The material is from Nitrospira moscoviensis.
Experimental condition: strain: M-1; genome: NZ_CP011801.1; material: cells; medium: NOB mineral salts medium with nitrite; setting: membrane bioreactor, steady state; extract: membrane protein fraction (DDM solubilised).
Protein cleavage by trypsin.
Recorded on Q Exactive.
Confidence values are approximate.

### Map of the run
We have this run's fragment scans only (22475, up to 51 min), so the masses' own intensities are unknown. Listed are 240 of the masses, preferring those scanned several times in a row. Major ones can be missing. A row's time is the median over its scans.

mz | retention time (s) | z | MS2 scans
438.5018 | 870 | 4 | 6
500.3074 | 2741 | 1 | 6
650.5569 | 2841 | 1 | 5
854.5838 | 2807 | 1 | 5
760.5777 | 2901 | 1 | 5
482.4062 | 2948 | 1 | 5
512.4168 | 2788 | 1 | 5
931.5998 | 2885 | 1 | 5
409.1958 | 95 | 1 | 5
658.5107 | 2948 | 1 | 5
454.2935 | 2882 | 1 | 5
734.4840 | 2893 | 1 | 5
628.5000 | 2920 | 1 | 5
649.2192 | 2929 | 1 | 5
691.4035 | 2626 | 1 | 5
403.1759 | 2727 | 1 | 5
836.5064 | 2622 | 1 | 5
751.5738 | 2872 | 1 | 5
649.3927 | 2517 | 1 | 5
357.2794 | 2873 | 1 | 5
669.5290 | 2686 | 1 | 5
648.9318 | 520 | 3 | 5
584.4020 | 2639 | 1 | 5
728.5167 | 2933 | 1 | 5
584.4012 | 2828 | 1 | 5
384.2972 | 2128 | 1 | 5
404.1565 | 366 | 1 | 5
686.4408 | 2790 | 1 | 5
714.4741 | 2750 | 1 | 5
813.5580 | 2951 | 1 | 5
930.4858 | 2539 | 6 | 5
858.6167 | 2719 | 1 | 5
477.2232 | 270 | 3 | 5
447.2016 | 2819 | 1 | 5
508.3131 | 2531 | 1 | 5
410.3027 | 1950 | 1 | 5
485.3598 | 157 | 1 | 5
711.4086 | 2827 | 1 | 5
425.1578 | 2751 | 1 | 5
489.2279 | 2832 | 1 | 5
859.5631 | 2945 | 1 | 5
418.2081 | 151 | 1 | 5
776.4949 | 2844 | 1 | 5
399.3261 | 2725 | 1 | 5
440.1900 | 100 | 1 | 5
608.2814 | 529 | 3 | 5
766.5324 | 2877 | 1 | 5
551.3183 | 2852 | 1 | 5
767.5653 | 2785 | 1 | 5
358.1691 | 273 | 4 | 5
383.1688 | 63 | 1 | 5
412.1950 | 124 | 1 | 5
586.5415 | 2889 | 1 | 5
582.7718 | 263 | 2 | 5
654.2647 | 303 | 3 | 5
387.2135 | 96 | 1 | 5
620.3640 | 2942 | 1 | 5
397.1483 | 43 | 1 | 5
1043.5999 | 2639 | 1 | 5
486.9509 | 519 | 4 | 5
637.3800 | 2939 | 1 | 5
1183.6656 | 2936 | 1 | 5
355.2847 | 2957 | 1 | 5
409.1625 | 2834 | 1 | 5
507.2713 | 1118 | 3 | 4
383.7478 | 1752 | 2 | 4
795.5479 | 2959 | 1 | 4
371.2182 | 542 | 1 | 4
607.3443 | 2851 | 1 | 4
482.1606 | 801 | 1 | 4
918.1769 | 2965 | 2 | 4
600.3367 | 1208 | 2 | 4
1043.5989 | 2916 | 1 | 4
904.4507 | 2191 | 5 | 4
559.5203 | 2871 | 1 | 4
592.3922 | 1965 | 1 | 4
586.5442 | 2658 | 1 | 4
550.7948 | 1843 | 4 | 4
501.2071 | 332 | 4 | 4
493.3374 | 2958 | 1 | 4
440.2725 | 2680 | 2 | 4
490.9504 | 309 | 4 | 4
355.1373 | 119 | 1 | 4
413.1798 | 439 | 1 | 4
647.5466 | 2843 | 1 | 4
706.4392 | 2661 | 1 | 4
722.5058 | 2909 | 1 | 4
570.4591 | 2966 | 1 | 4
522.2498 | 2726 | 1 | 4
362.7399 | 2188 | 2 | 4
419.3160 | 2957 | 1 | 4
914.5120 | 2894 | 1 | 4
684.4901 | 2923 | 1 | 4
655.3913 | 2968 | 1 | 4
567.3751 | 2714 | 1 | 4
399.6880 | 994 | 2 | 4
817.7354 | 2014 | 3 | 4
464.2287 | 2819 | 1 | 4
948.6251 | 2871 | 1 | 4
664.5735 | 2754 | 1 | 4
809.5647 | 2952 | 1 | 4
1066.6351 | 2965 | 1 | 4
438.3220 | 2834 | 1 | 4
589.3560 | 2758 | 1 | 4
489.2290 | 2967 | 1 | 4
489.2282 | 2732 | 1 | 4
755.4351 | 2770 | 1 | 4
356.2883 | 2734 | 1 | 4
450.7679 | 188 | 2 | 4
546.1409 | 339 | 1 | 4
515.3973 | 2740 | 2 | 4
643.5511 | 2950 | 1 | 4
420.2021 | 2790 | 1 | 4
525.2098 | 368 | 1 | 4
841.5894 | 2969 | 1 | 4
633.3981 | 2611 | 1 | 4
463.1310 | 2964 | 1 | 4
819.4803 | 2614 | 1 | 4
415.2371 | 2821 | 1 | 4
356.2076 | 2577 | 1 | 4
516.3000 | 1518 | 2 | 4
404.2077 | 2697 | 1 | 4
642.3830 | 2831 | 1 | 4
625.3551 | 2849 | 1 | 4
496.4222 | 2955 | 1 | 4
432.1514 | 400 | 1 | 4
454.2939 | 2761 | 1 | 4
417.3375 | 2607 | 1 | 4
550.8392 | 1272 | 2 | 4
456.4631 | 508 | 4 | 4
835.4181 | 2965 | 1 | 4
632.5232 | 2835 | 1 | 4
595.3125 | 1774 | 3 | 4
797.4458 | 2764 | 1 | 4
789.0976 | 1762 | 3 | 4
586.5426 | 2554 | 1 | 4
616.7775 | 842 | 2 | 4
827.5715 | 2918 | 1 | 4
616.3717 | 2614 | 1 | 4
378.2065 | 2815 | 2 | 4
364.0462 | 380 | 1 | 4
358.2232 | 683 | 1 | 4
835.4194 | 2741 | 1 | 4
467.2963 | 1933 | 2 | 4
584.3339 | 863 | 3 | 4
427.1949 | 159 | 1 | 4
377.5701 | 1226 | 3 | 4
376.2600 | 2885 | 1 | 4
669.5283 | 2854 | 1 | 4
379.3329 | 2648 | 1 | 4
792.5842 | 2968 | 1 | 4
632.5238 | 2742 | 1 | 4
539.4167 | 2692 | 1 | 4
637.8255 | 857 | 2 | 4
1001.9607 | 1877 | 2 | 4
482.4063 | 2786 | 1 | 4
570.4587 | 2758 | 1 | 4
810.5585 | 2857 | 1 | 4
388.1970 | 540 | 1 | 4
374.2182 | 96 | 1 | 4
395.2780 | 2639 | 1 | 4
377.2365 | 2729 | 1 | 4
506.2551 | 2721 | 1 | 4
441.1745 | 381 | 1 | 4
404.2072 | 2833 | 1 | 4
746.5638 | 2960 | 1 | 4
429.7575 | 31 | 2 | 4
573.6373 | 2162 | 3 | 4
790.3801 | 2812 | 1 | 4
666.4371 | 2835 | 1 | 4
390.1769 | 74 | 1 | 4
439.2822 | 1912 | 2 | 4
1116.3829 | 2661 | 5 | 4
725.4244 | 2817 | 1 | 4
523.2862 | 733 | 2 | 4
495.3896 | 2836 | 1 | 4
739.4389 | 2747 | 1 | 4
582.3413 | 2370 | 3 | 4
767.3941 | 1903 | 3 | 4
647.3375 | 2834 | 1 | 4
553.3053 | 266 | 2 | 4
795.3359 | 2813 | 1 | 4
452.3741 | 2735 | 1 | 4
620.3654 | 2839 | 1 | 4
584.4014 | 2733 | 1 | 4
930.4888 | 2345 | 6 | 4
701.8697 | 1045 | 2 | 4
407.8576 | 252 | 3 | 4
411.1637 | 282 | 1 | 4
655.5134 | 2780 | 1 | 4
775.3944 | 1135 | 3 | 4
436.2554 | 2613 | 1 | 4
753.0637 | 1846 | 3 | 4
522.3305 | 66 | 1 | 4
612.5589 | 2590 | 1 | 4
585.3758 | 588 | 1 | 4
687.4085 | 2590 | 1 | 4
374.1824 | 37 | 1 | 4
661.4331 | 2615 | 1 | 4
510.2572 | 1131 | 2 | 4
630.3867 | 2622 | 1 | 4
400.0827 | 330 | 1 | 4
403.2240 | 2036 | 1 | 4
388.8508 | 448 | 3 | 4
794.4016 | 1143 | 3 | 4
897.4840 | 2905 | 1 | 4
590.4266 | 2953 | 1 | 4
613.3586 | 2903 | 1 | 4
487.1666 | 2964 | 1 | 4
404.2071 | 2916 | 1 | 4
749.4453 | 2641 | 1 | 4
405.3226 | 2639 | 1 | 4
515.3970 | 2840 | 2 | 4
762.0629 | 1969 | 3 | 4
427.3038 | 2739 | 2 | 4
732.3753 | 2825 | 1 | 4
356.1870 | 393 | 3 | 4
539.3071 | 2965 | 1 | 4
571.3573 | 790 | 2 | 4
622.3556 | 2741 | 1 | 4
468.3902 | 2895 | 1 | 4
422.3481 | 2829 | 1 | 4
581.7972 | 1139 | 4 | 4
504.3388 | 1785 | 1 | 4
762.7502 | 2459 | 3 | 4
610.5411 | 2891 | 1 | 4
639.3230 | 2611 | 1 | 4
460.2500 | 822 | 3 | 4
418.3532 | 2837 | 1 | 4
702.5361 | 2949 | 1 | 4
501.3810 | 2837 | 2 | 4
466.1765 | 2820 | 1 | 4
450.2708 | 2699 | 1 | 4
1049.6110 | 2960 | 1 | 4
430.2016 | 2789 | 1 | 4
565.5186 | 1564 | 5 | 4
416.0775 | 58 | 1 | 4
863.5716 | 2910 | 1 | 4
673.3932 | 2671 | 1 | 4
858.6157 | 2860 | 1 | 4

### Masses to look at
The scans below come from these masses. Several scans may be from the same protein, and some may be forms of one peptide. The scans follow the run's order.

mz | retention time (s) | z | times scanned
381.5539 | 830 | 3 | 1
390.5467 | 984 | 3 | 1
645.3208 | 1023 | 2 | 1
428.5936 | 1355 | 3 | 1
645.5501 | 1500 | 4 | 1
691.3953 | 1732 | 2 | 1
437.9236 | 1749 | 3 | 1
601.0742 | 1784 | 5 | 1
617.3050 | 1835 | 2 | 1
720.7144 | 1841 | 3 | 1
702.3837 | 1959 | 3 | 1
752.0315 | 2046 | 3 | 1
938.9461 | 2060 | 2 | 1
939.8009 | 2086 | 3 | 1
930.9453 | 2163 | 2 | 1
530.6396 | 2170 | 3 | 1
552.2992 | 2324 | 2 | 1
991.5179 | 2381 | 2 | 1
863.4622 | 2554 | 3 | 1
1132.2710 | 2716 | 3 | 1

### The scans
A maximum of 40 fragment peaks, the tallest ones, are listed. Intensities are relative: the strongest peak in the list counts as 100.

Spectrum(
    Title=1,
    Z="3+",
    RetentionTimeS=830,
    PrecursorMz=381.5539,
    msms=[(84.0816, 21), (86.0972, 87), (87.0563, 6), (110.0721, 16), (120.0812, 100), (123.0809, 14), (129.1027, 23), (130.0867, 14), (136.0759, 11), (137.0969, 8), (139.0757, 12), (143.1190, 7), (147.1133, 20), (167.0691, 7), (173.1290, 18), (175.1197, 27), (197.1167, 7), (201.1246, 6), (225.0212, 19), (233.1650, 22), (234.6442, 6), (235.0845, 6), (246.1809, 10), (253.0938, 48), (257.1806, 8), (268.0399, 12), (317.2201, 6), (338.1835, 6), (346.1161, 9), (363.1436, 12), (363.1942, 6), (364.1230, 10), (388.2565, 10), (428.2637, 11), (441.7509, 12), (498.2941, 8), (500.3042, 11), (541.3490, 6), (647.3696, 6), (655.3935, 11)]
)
Best match: FLSLVDRHR
Posterior probability: 98%
Lower-ranked matches: none found
Explained peaks: {"86.0972": "L/I immonium", "110.0721": "H immonium", "120.0812": "F immonium", "173.1290": "LS-CO internal", "175.1197": "y1", "201.1246": "LS internal", "233.1650": "a2", "234.6442": "y3²⁺", "441.7509": "y7²⁺", "498.2941": "y8²⁺"}
Likely interfering peptide: LRGTLNVAAVK, charge 3, m/z 381.24; its peaks: y1 147.1133, y2 246.1809, y3 317.2201, y4 388.2565, b4 428.2637, b5 541.3490, b6 655.3935

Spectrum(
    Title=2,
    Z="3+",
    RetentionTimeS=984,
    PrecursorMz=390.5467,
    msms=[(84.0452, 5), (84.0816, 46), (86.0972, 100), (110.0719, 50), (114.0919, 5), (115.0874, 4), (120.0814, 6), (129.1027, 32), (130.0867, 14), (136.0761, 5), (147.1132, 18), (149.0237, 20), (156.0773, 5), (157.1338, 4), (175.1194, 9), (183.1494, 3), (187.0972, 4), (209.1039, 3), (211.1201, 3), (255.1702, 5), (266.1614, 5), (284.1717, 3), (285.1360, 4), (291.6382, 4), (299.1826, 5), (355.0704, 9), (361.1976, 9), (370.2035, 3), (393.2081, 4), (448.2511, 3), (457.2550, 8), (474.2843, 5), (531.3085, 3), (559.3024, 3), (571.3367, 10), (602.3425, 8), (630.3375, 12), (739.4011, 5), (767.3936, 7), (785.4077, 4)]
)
Best match: KFHADPLWR
Posterior probability: 98%
Lower-ranked matches: none found
Explained peaks: {"84.0816": "K-NH3 immonium", "86.0972": "L/I immonium", "110.0719": "H immonium", "120.0814": "F immonium", "175.1194": "y1", "209.1039": "HA internal", "285.1360": "FH internal", "291.6382": "b5-NH3²⁺", "361.1976": "y2", "370.2035": "y6-H2O²⁺", "457.2550": "y3-NH3", "474.2843": "y3", "571.3367": "y4", "739.4011": "y6-H2O"}

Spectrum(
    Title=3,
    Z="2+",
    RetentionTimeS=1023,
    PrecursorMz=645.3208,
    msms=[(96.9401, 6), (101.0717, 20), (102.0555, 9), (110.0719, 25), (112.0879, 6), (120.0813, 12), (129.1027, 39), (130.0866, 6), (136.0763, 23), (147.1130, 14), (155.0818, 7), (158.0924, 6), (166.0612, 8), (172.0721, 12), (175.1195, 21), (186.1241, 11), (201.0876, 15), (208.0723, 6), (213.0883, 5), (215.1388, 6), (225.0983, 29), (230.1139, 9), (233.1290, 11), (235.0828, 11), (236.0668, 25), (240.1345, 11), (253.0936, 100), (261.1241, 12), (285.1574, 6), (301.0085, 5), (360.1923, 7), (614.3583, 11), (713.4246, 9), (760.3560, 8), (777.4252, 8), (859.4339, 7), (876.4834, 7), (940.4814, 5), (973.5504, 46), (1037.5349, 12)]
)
Best match: DHPYVLSVM(+15.99)GR
Posterior probability: 90%
Lower-ranked matches: none found
Explained peaks: {"110.0719": "H immonium", "112.0879": "R-NH3 immonium", "136.0763": "Y immonium", "158.0924": "y1-NH3", "175.1195": "y1", "225.0983": "a2", "233.1290": "PY-CO internal", "235.0828": "b2-H2O", "253.0936": "b2", "261.1241": "PY internal", "360.1923": "PYV internal", "614.3583": "y6-CH4SO", "713.4246": "y7-CH4SO", "777.4252": "y7", "940.4814": "y8", "1037.5349": "y9"}

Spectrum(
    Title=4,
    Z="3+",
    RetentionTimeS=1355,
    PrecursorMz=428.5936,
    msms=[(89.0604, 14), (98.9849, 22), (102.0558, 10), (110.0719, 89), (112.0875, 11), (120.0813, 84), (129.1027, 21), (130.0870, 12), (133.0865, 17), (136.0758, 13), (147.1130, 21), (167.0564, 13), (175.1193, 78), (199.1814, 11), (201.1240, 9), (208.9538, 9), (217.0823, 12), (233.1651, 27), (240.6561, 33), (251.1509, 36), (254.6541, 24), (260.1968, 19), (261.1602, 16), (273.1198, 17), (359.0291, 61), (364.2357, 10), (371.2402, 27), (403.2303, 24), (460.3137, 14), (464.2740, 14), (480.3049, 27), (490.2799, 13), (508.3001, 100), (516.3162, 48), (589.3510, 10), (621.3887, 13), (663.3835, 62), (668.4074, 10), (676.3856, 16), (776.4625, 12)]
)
Best match: RLTHLFLLDR
Posterior probability: 99%
Lower-ranked matches: none found
Explained peaks: {"110.0719": "H immonium", "112.0875": "R-NH3 immonium", "120.0813": "F immonium", "175.1193": "y1", "233.1651": "LF-CO internal", "251.1509": "HL internal", "254.6541": "b4²⁺", "261.1602": "LF internal", "273.1198": "y2-NH3", "371.2402": "b3", "403.2303": "y3", "480.3049": "a4", "508.3001": "b4", "516.3162": "y4", "621.3887": "b5", "663.3835": "y5", "776.4625": "y6"}

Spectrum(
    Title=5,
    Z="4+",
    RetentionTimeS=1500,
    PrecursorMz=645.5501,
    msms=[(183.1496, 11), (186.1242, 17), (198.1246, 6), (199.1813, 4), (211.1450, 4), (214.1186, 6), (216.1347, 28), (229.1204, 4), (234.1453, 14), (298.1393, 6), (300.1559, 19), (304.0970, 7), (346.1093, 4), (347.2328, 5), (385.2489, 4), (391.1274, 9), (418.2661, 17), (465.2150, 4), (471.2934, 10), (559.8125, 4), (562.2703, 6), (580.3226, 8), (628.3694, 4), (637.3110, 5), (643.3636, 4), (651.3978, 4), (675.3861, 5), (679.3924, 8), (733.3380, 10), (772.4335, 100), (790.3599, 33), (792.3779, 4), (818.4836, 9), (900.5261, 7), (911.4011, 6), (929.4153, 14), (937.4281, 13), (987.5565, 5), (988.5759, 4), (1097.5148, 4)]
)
Best match: EHRVDYEPAESGTGLFGGNSNWR as its M+1 isotope
Posterior probability: 90%
Lower-ranked matches: none found
Explained peaks: {"298.1393": "EPA internal", "465.2150": "b7²⁺", "562.2703": "y4", "637.3110": "b5", "733.3380": "y6", "790.3599": "y7", "911.4011": "b7-H2O", "929.4153": "b7", "937.4281": "y8", "1097.5148": "b9"}

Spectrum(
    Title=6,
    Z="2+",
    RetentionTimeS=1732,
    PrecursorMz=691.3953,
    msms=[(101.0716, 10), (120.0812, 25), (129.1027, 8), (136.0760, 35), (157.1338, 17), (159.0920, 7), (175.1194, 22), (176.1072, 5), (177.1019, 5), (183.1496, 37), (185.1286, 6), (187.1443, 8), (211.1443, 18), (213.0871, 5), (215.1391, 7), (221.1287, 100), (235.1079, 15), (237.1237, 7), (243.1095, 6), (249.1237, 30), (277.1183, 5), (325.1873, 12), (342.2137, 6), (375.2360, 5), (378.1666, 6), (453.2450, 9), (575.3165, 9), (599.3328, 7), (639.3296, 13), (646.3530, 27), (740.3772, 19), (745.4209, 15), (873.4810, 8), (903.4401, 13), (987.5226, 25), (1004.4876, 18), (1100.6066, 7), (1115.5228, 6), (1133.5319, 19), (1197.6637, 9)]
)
Best match: AIPLNQVAAELSR
Posterior probability: 99%
Lower-ranked matches: none found
Explained peaks: {"101.0716": "Q immonium", "157.1338": "a2", "175.1194": "y1", "185.1286": "b2", "325.1873": "PLN internal", "375.2360": "y3", "453.2450": "PLNQ internal", "575.3165": "y5", "599.3328": "y11²⁺", "646.3530": "y6", "745.4209": "y7", "873.4810": "y8", "987.5226": "y9", "1100.6066": "y10", "1197.6637": "y11"}
Likely interfering peptide: TFETYTGYLMR, charge 2, m/z 691.33; its peaks: b2 249.1237, b3 378.1666, y5 639.3296, y6 740.3772, y7 903.4401, y8 1004.4876, y9 1133.5319

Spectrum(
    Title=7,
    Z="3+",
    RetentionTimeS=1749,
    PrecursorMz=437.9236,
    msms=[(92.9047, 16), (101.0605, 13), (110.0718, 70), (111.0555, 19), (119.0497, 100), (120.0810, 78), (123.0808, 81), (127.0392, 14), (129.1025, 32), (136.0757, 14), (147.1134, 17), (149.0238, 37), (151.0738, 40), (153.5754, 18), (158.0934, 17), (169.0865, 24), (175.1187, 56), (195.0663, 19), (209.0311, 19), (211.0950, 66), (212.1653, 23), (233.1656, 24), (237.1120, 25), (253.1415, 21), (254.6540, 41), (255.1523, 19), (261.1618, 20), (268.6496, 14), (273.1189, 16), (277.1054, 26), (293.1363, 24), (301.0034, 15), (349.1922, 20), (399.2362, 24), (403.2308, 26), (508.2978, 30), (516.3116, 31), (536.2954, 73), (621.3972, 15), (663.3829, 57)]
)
Compared with scan 4, this peptide measures about 27.99 Da heavier. The peaks in common include scan 4's y1, y3, y4 and y5. Moved by the same mass, divided by the ion's charge: that scan's b3 to 399.2362, b4 to 536.2954, b4²⁺ to 268.6496.
Best match: (+27.99)-RLTHLFLLDR
Posterior probability: 60%
Lower-ranked matches: RLT(+27.99)HLFLLDR (10%)
Localization is not certain.
Explained peaks, assuming the first: {"110.0718": "H immonium", "120.0810": "F immonium", "158.0934": "y1-NH3", "175.1187": "y1", "268.6496": "b4²⁺", "273.1189": "y2-NH3", "399.2362": "b3", "403.2308": "y3", "508.2978": "a4", "516.3116": "y4", "536.2954": "b4", "663.3829": "y5"}

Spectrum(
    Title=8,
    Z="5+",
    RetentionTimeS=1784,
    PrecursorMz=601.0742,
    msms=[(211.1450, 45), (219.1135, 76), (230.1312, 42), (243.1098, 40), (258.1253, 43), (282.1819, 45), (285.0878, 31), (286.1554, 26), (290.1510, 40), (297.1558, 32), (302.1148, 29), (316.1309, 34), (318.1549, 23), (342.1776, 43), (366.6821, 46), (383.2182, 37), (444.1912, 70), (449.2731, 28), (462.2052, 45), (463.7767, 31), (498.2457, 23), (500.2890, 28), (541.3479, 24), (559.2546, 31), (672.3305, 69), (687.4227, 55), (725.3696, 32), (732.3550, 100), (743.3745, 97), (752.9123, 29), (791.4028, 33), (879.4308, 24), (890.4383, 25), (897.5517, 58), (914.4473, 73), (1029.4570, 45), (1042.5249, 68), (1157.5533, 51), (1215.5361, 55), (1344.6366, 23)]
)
Best match: AWGTVREDYSSYGTAWEYFPHDHAR
Posterior probability: 90%
Lower-ranked matches: none found
Explained peaks: {"230.1312": "a2", "258.1253": "b2", "318.1549": "y5²⁺", "366.6821": "y6²⁺", "383.2182": "y3", "498.2457": "y4", "732.3550": "y6", "879.4308": "y7"}

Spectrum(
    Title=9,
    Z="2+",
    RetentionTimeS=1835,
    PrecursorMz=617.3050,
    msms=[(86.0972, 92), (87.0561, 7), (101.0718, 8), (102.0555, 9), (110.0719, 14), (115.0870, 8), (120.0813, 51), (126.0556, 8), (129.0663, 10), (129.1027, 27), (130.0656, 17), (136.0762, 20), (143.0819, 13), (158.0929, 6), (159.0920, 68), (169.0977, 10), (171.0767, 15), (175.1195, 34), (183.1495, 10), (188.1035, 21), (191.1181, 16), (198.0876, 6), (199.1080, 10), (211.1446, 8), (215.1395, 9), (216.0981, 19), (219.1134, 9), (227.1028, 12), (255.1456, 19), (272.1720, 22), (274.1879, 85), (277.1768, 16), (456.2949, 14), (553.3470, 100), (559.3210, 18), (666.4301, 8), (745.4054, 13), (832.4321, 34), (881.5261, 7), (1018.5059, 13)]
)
Best match: NTWSWGLDVR
Posterior probability: 99%
Lower-ranked matches: none found
Explained peaks: {"86.0972": "L/I immonium", "87.0561": "a1", "158.0929": "y1-NH3", "159.0920": "W immonium", "175.1195": "y1", "188.1035": "a2", "198.0876": "b2-H2O", "216.0981": "b2", "274.1879": "y2", "559.3210": "y5", "745.4054": "y6", "832.4321": "y7", "1018.5059": "y8"}

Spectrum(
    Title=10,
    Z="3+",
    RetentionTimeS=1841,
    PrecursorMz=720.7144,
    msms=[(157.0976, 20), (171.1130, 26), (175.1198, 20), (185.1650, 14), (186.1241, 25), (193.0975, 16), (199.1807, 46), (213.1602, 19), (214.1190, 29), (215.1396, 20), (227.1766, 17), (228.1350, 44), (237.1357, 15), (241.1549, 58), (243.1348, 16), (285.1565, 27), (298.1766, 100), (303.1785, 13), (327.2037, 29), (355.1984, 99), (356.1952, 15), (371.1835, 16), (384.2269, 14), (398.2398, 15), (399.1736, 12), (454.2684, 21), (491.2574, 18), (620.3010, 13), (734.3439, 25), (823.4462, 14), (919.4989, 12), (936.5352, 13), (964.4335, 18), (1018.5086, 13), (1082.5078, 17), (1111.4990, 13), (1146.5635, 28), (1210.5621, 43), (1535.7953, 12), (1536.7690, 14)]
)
Best match: LLFGGHPTLLFTENETNTR
Posterior probability: 90%
Lower-ranked matches: none found
Explained peaks: {"175.1198": "y1", "199.1807": "a2", "227.1766": "b2", "491.2574": "y4", "620.3010": "y5", "734.3439": "y6", "823.4462": "b8", "936.5352": "b9", "964.4335": "y8", "1111.4990": "y9", "1535.7953": "y13"}

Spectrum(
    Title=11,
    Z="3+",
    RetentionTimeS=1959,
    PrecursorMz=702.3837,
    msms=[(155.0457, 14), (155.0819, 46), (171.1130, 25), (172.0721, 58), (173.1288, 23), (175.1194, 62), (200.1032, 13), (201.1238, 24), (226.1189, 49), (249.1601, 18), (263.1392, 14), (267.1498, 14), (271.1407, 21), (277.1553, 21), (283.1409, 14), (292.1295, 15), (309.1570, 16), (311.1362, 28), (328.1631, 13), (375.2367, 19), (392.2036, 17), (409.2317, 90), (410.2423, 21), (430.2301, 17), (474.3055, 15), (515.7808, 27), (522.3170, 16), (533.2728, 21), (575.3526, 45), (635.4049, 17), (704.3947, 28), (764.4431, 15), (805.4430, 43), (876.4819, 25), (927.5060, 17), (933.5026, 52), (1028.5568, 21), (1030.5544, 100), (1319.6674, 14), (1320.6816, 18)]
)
Best match: VAAQYVLSLEPGATETVSLR as its M+1 isotope
Posterior probability: 99%
Lower-ranked matches: none found
Explained peaks: {"155.0819": "PG internal", "171.1130": "b2", "173.1288": "LS-CO internal", "175.1194": "y1", "200.1032": "AQ internal", "201.1238": "LS internal", "226.1189": "PGA internal", "263.1392": "YV internal", "271.1407": "AAQ internal", "292.1295": "QY internal", "375.2367": "y3", "430.2301": "y8-NH3²⁺", "474.3055": "y4", "515.7808": "y10²⁺", "533.2728": "b5", "575.3526": "y5", "704.3947": "y6", "805.4430": "y7", "876.4819": "y8", "933.5026": "y9", "1030.5544": "y10"}

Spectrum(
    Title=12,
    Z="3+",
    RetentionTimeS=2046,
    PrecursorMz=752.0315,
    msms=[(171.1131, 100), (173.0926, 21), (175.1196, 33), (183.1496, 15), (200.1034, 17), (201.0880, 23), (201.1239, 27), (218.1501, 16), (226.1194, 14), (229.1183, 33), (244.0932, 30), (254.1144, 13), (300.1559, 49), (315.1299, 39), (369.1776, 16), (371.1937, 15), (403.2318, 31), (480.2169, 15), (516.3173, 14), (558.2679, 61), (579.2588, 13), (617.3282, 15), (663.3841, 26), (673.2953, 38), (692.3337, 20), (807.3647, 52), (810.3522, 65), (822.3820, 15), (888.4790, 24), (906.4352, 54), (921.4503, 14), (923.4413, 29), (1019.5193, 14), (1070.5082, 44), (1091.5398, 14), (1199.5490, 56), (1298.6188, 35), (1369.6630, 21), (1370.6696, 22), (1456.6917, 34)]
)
Best match: AVEAAQDLSAVEFIHDYYGR
Posterior probability: 99%
Lower-ranked matches: none found
Explained peaks: {"171.1131": "b2", "173.0926": "EA-CO internal", "175.1196": "y1", "200.1034": "AQ internal", "201.0880": "EA internal", "201.1239": "LS internal", "229.1183": "VE internal", "244.0932": "QD internal", "300.1559": "b3", "315.1299": "AQD internal", "371.1937": "b4", "558.2679": "y4", "673.2953": "y5", "810.3522": "y6", "923.4413": "y7", "1070.5082": "y8", "1199.5490": "y9", "1298.6188": "y10", "1369.6630": "y11", "1370.6696": "y11 isotope", "1456.6917": "y12"}

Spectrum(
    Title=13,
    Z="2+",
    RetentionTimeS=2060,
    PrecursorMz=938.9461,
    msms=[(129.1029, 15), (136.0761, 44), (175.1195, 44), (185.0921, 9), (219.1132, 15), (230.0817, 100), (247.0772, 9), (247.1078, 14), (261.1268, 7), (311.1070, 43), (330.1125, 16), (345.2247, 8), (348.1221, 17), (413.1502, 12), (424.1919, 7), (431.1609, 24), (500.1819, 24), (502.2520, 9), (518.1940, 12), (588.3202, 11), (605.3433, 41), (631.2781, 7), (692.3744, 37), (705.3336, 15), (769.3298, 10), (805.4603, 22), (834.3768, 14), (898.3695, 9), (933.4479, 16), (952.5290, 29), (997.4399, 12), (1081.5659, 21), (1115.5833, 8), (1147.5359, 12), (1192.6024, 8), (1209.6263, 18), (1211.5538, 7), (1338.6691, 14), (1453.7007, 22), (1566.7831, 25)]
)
Best match: YM(+15.99)LDEQEFLSPYGIR
Posterior probability: 99%
Lower-ranked matches: none found
Explained peaks: {"136.0761": "Y immonium", "175.1195": "y1", "185.0921": "SP internal", "247.1078": "b2-CH4SO", "261.1268": "M(+15.99)L internal", "311.1070": "b2", "345.2247": "y3", "424.1919": "b3", "588.3202": "y5-NH3", "605.3433": "y5", "692.3744": "y6", "805.4603": "y7", "952.5290": "y8", "1081.5659": "y9", "1192.6024": "y10-NH3", "1209.6263": "y10", "1338.6691": "y11", "1453.7007": "y12", "1566.7831": "y13"}

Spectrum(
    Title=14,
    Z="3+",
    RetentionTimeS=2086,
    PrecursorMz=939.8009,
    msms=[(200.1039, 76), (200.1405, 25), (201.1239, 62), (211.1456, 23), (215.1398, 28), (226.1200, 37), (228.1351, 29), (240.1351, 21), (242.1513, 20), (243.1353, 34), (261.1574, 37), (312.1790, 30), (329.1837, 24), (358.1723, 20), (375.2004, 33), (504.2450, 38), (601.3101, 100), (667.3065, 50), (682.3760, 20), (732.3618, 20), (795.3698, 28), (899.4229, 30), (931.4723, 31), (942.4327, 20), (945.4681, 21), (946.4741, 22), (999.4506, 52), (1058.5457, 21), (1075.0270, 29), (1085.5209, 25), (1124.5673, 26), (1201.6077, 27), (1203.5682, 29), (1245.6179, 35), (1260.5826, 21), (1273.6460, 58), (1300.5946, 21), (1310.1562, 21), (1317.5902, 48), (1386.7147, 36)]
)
Best match: SLQGSSVTDRLEIIGGGFGFQYENNK as its M+1 isotope
Posterior probability: 99%
Lower-ranked matches: none found
Explained peaks: {"201.1239": "b2", "228.1351": "IGG internal", "261.1574": "y2", "329.1837": "b3", "358.1723": "y3-NH3", "375.2004": "y3", "504.2450": "y4", "667.3065": "y5", "795.3698": "y6", "942.4327": "y7", "999.4506": "y8", "1260.5826": "y11", "1273.6460": "b12", "1317.5902": "y12", "1386.7147": "b13"}

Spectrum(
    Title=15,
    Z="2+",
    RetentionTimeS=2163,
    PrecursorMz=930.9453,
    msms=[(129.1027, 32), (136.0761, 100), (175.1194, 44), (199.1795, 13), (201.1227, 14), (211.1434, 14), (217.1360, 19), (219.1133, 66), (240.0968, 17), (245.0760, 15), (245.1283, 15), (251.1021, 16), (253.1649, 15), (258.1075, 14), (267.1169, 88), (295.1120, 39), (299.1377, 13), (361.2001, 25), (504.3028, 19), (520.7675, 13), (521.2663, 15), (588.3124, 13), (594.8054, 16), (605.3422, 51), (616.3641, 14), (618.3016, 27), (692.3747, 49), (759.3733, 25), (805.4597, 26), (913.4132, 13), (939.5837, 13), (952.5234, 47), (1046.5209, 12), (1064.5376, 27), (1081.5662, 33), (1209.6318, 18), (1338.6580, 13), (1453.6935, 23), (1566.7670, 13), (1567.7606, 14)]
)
Against scan 13, the neutral mass is about 16.00 Da lighter. Recurring here: that scan's y6, y7, y8, y9, y10, y11, y12 and y13. Shifted by that mass: that scan's b2 to 295.1120.
Best match: YMLDEQEFLSPYGIR
Posterior probability: 99%
Lower-ranked matches: none found
Explained peaks: {"136.0761": "Y immonium", "175.1194": "y1", "201.1227": "LS internal", "240.0968": "EQ-H2O internal", "245.0760": "DE internal", "258.1075": "EQ internal", "267.1169": "a2", "295.1120": "b2", "588.3124": "y5-NH3", "605.3422": "y5", "692.3747": "y6", "805.4597": "y7", "952.5234": "y8", "1064.5376": "y9-NH3", "1081.5662": "y9", "1209.6318": "y10", "1338.6580": "y11", "1453.6935": "y12", "1566.7670": "y13", "1567.7606": "y13 isotope"}

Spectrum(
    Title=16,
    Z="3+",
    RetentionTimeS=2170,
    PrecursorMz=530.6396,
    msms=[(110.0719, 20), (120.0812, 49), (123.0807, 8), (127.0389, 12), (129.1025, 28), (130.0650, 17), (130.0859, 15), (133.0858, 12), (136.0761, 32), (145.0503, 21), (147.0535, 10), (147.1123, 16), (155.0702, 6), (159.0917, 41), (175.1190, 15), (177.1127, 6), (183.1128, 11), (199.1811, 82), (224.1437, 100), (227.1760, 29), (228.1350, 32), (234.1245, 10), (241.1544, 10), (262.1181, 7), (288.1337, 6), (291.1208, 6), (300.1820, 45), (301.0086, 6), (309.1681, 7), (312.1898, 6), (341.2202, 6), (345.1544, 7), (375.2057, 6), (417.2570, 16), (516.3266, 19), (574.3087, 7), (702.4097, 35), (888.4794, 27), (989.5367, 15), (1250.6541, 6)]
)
Best match: LLLNFTWWVNRK
Posterior probability: 99%
Lower-ranked matches: none found
Explained peaks: {"120.0812": "F immonium", "129.1025": "y1-H2O", "130.0859": "y1-NH3", "147.1123": "y1", "159.0917": "W immonium", "199.1811": "a2", "227.1760": "b2", "228.1350": "LN internal", "234.1245": "NF-CO internal", "262.1181": "NF internal", "288.1337": "TW internal", "341.2202": "LLN internal", "375.2057": "LNF internal", "417.2570": "y3", "516.3266": "y4", "702.4097": "b6", "888.4794": "y6", "989.5367": "y7", "1250.6541": "y9"}

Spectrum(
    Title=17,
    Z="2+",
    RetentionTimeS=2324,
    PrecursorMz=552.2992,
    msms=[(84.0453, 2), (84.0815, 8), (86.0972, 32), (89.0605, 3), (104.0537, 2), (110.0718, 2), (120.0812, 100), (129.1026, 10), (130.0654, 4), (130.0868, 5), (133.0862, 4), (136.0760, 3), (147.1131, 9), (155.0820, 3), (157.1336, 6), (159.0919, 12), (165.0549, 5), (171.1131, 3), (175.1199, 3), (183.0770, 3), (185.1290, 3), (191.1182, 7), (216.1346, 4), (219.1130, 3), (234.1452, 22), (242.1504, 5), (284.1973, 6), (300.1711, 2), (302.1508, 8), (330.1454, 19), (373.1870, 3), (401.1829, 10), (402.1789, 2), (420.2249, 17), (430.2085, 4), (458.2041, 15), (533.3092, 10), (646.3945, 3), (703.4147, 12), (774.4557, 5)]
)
Best match: (-17.03)-QAFAGLLWSK
Posterior probability: 99%
Lower-ranked matches: none found
Explained peaks: {"84.0453": "a1", "84.0815": "K-NH3 immonium", "86.0972": "L/I immonium", "120.0812": "F immonium", "129.1026": "y1-H2O", "130.0868": "y1-NH3", "147.1131": "y1", "155.0820": "a2", "159.0919": "W immonium", "171.1131": "GL internal", "183.0770": "b2", "191.1182": "AF-CO internal", "216.1346": "y2-H2O", "219.1130": "AF internal", "234.1452": "y2", "242.1504": "AGL internal", "284.1973": "GLL internal", "300.1711": "LW internal", "302.1508": "a3", "330.1454": "b3", "373.1870": "a4", "401.1829": "b4", "420.2249": "y3", "430.2085": "a5", "458.2041": "b5", "533.3092": "y4", "646.3945": "y5", "703.4147": "y6", "774.4557": "y7"}

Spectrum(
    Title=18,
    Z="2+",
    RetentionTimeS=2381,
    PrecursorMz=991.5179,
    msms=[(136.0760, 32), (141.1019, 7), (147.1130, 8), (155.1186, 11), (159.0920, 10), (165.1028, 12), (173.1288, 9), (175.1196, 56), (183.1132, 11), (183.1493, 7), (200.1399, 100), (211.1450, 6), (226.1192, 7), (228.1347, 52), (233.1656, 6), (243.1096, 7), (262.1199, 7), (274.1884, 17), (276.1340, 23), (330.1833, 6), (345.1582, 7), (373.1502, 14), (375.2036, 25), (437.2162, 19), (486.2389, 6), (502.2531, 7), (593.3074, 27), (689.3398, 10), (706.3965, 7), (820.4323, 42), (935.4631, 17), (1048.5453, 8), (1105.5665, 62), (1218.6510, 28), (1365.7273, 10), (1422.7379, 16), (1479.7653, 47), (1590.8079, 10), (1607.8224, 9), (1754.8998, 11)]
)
Best match: NIFQGGFLGLDNIGVFDR
Posterior probability: 99%
Lower-ranked matches: none found
Explained peaks: {"175.1196": "y1", "200.1399": "a2", "228.1347": "b2", "243.1096": "QGG internal", "262.1199": "GGF internal", "276.1340": "FQ internal", "375.2036": "b3", "437.2162": "y3", "486.2389": "b4-NH3", "593.3074": "y5", "706.3965": "y6", "820.4323": "y7", "935.4631": "y8", "1048.5453": "y9", "1105.5665": "y10", "1218.6510": "y11", "1365.7273": "y12", "1422.7379": "y13", "1479.7653": "y14", "1590.8079": "y15-NH3", "1607.8224": "y15", "1754.8998": "y16"}

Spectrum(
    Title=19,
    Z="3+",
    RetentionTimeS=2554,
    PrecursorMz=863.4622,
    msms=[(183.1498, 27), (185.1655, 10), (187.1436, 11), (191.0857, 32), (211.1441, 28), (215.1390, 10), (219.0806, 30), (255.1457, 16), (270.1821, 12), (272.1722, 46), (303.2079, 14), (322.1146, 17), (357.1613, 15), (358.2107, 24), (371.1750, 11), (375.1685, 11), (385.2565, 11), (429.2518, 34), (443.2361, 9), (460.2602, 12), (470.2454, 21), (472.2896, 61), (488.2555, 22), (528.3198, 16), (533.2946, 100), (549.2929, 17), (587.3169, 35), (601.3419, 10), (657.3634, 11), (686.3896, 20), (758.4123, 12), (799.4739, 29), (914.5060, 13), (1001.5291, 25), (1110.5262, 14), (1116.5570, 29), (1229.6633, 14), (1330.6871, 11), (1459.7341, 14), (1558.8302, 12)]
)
Best match: SMVGLIPLFAVETLDSDLVDSLPR as its M+1 isotope
Posterior probability: 99%
Lower-ranked matches: none found
Explained peaks: {"183.1498": "IP-CO internal", "187.1436": "TL-CO internal", "191.0857": "a2", "211.1441": "IP internal", "215.1390": "TL internal", "219.0806": "b2", "255.1457": "y2-NH3", "270.1821": "VGL internal", "272.1722": "y2", "357.1613": "b4-H2O", "358.2107": "PLF internal", "375.1685": "b4", "385.2565": "y3", "429.2518": "PLFA internal", "460.2602": "a5", "470.2454": "b5-H2O", "472.2896": "y4", "488.2555": "b5", "528.3198": "PLFAV internal", "587.3169": "y5", "601.3419": "b6", "657.3634": "PLFAVE internal", "686.3896": "y6", "799.4739": "y7", "914.5060": "y8", "1001.5291": "y9", "1116.5570": "y10", "1330.6871": "y12", "1459.7341": "y13"}

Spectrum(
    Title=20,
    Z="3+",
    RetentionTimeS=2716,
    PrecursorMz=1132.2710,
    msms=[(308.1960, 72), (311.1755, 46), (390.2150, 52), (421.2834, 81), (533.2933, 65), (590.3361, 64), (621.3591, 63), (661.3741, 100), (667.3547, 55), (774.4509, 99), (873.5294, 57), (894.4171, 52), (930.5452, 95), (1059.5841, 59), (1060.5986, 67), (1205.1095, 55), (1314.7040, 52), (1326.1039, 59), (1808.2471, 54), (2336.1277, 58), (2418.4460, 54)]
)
Best match: EAIPPLLPLLEDENTMVQETVEGVLASLGWK as its M+3 isotope
Posterior probability: 85%
Lower-ranked matches: none found
Explained peaks: {"308.1960": "IPP internal", "390.2150": "y3", "421.2834": "IPPL internal", "590.3361": "y5", "621.3591": "b6", "661.3741": "y6", "774.4509": "y7", "873.5294": "y8", "930.5452": "y9", "1059.5841": "y10"}

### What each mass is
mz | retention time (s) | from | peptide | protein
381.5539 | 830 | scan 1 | FLSLVDRHR | Mannosylglycerate hydrolase MGH1-like glycoside hydrolase domain-containing protein (A0A0K2G902)
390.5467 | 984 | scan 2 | KFHADPLWR | Mannosylglycerate hydrolase MGH1-like glycoside hydrolase domain-containing protein (A0A0K2G902)
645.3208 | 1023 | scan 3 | DHPYVLSVM(+15.99)GR | Mannosylglycerate hydrolase MGH1-like glycoside hydrolase domain-containing protein (A0A0K2G902)
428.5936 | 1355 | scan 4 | RLTHLFLLDR | Mannosylglycerate hydrolase MGH1-like glycoside hydrolase domain-containing protein (A0A0K2G902)
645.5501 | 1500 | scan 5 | EHRVDYEPAESGTGLFGGNSNWR as its M+1 isotope | Mannosylglycerate hydrolase MGH1-like glycoside hydrolase domain-containing protein (A0A0K2G902)
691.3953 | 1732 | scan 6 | AIPLNQVAAELSR | Mannosylglycerate hydrolase MGH1-like glycoside hydrolase domain-containing protein (A0A0K2G902)
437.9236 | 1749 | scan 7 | (+27.99)-RLTHLFLLDR (uncertain) | Mannosylglycerate hydrolase MGH1-like glycoside hydrolase domain-containing protein (A0A0K2G902), if the peptide is right
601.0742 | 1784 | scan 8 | AWGTVREDYSSYGTAWEYFPHDHAR | Mannosylglycerate hydrolase MGH1-like glycoside hydrolase domain-containing protein (A0A0K2G902)
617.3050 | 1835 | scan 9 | NTWSWGLDVR | Mannosylglycerate hydrolase MGH1-like glycoside hydrolase domain-containing protein (A0A0K2G902)
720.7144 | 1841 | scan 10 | LLFGGHPTLLFTENETNTR | Mannosylglycerate hydrolase MGH1-like glycoside hydrolase domain-containing protein (A0A0K2G902)
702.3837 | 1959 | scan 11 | VAAQYVLSLEPGATETVSLR as its M+1 isotope | Mannosylglycerate hydrolase MGH1-like glycoside hydrolase domain-containing protein (A0A0K2G902)
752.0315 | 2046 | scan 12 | AVEAAQDLSAVEFIHDYYGR | Mannosylglycerate hydrolase MGH1-like glycoside hydrolase domain-containing protein (A0A0K2G902)
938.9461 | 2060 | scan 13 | YM(+15.99)LDEQEFLSPYGIR | Mannosylglycerate hydrolase MGH1-like glycoside hydrolase domain-containing protein (A0A0K2G902)
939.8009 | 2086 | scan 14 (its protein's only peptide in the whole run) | SLQGSSVTDRLEIIGGGFGFQYENNK as its M+1 isotope | Uncharacterized protein (A0A0K2GEN2) (rests on one peptide)
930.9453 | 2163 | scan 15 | YMLDEQEFLSPYGIR | Mannosylglycerate hydrolase MGH1-like glycoside hydrolase domain-containing protein (A0A0K2G902)
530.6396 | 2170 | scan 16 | LLLNFTWWVNRK | Mannosylglycerate hydrolase MGH1-like glycoside hydrolase domain-containing protein (A0A0K2G902)
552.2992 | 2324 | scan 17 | (-17.03)-QAFAGLLWSK | Mannosylglycerate hydrolase MGH1-like glycoside hydrolase domain-containing protein (A0A0K2G902)
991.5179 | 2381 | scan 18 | NIFQGGFLGLDNIGVFDR | Mannosylglycerate hydrolase MGH1-like glycoside hydrolase domain-containing protein (A0A0K2G902)
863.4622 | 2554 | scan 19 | SMVGLIPLFAVETLDSDLVDSLPR as its M+1 isotope | Mannosylglycerate hydrolase MGH1-like glycoside hydrolase domain-containing protein (A0A0K2G902)
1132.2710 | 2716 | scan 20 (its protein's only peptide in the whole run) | EAIPPLLPLLEDENTMVQETVEGVLASLGWK as its M+3 isotope | HEAT repeat domain-containing protein (A0A0K2GIV2) (rests on one peptide)

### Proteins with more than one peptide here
- Scans 1, 2, 3, 4, 5, 6, 8, 9, 10, 11, 12, 13, 15, 16, 17, 18 and 19: 16 peptides of Mannosylglycerate hydrolase MGH1-like glycoside hydrolase domain-containing protein (NITMOv2_0996, A0A0K2G902). These scans cover residues 42-66, 219-228, 234-253, 256-274, 311-330, 378-387, 523-534, 540-557, 651-674, 705-713, 720-734, 742-775, 812-834 and 846-854 of its 892 residues. Scan 7 may belong here too.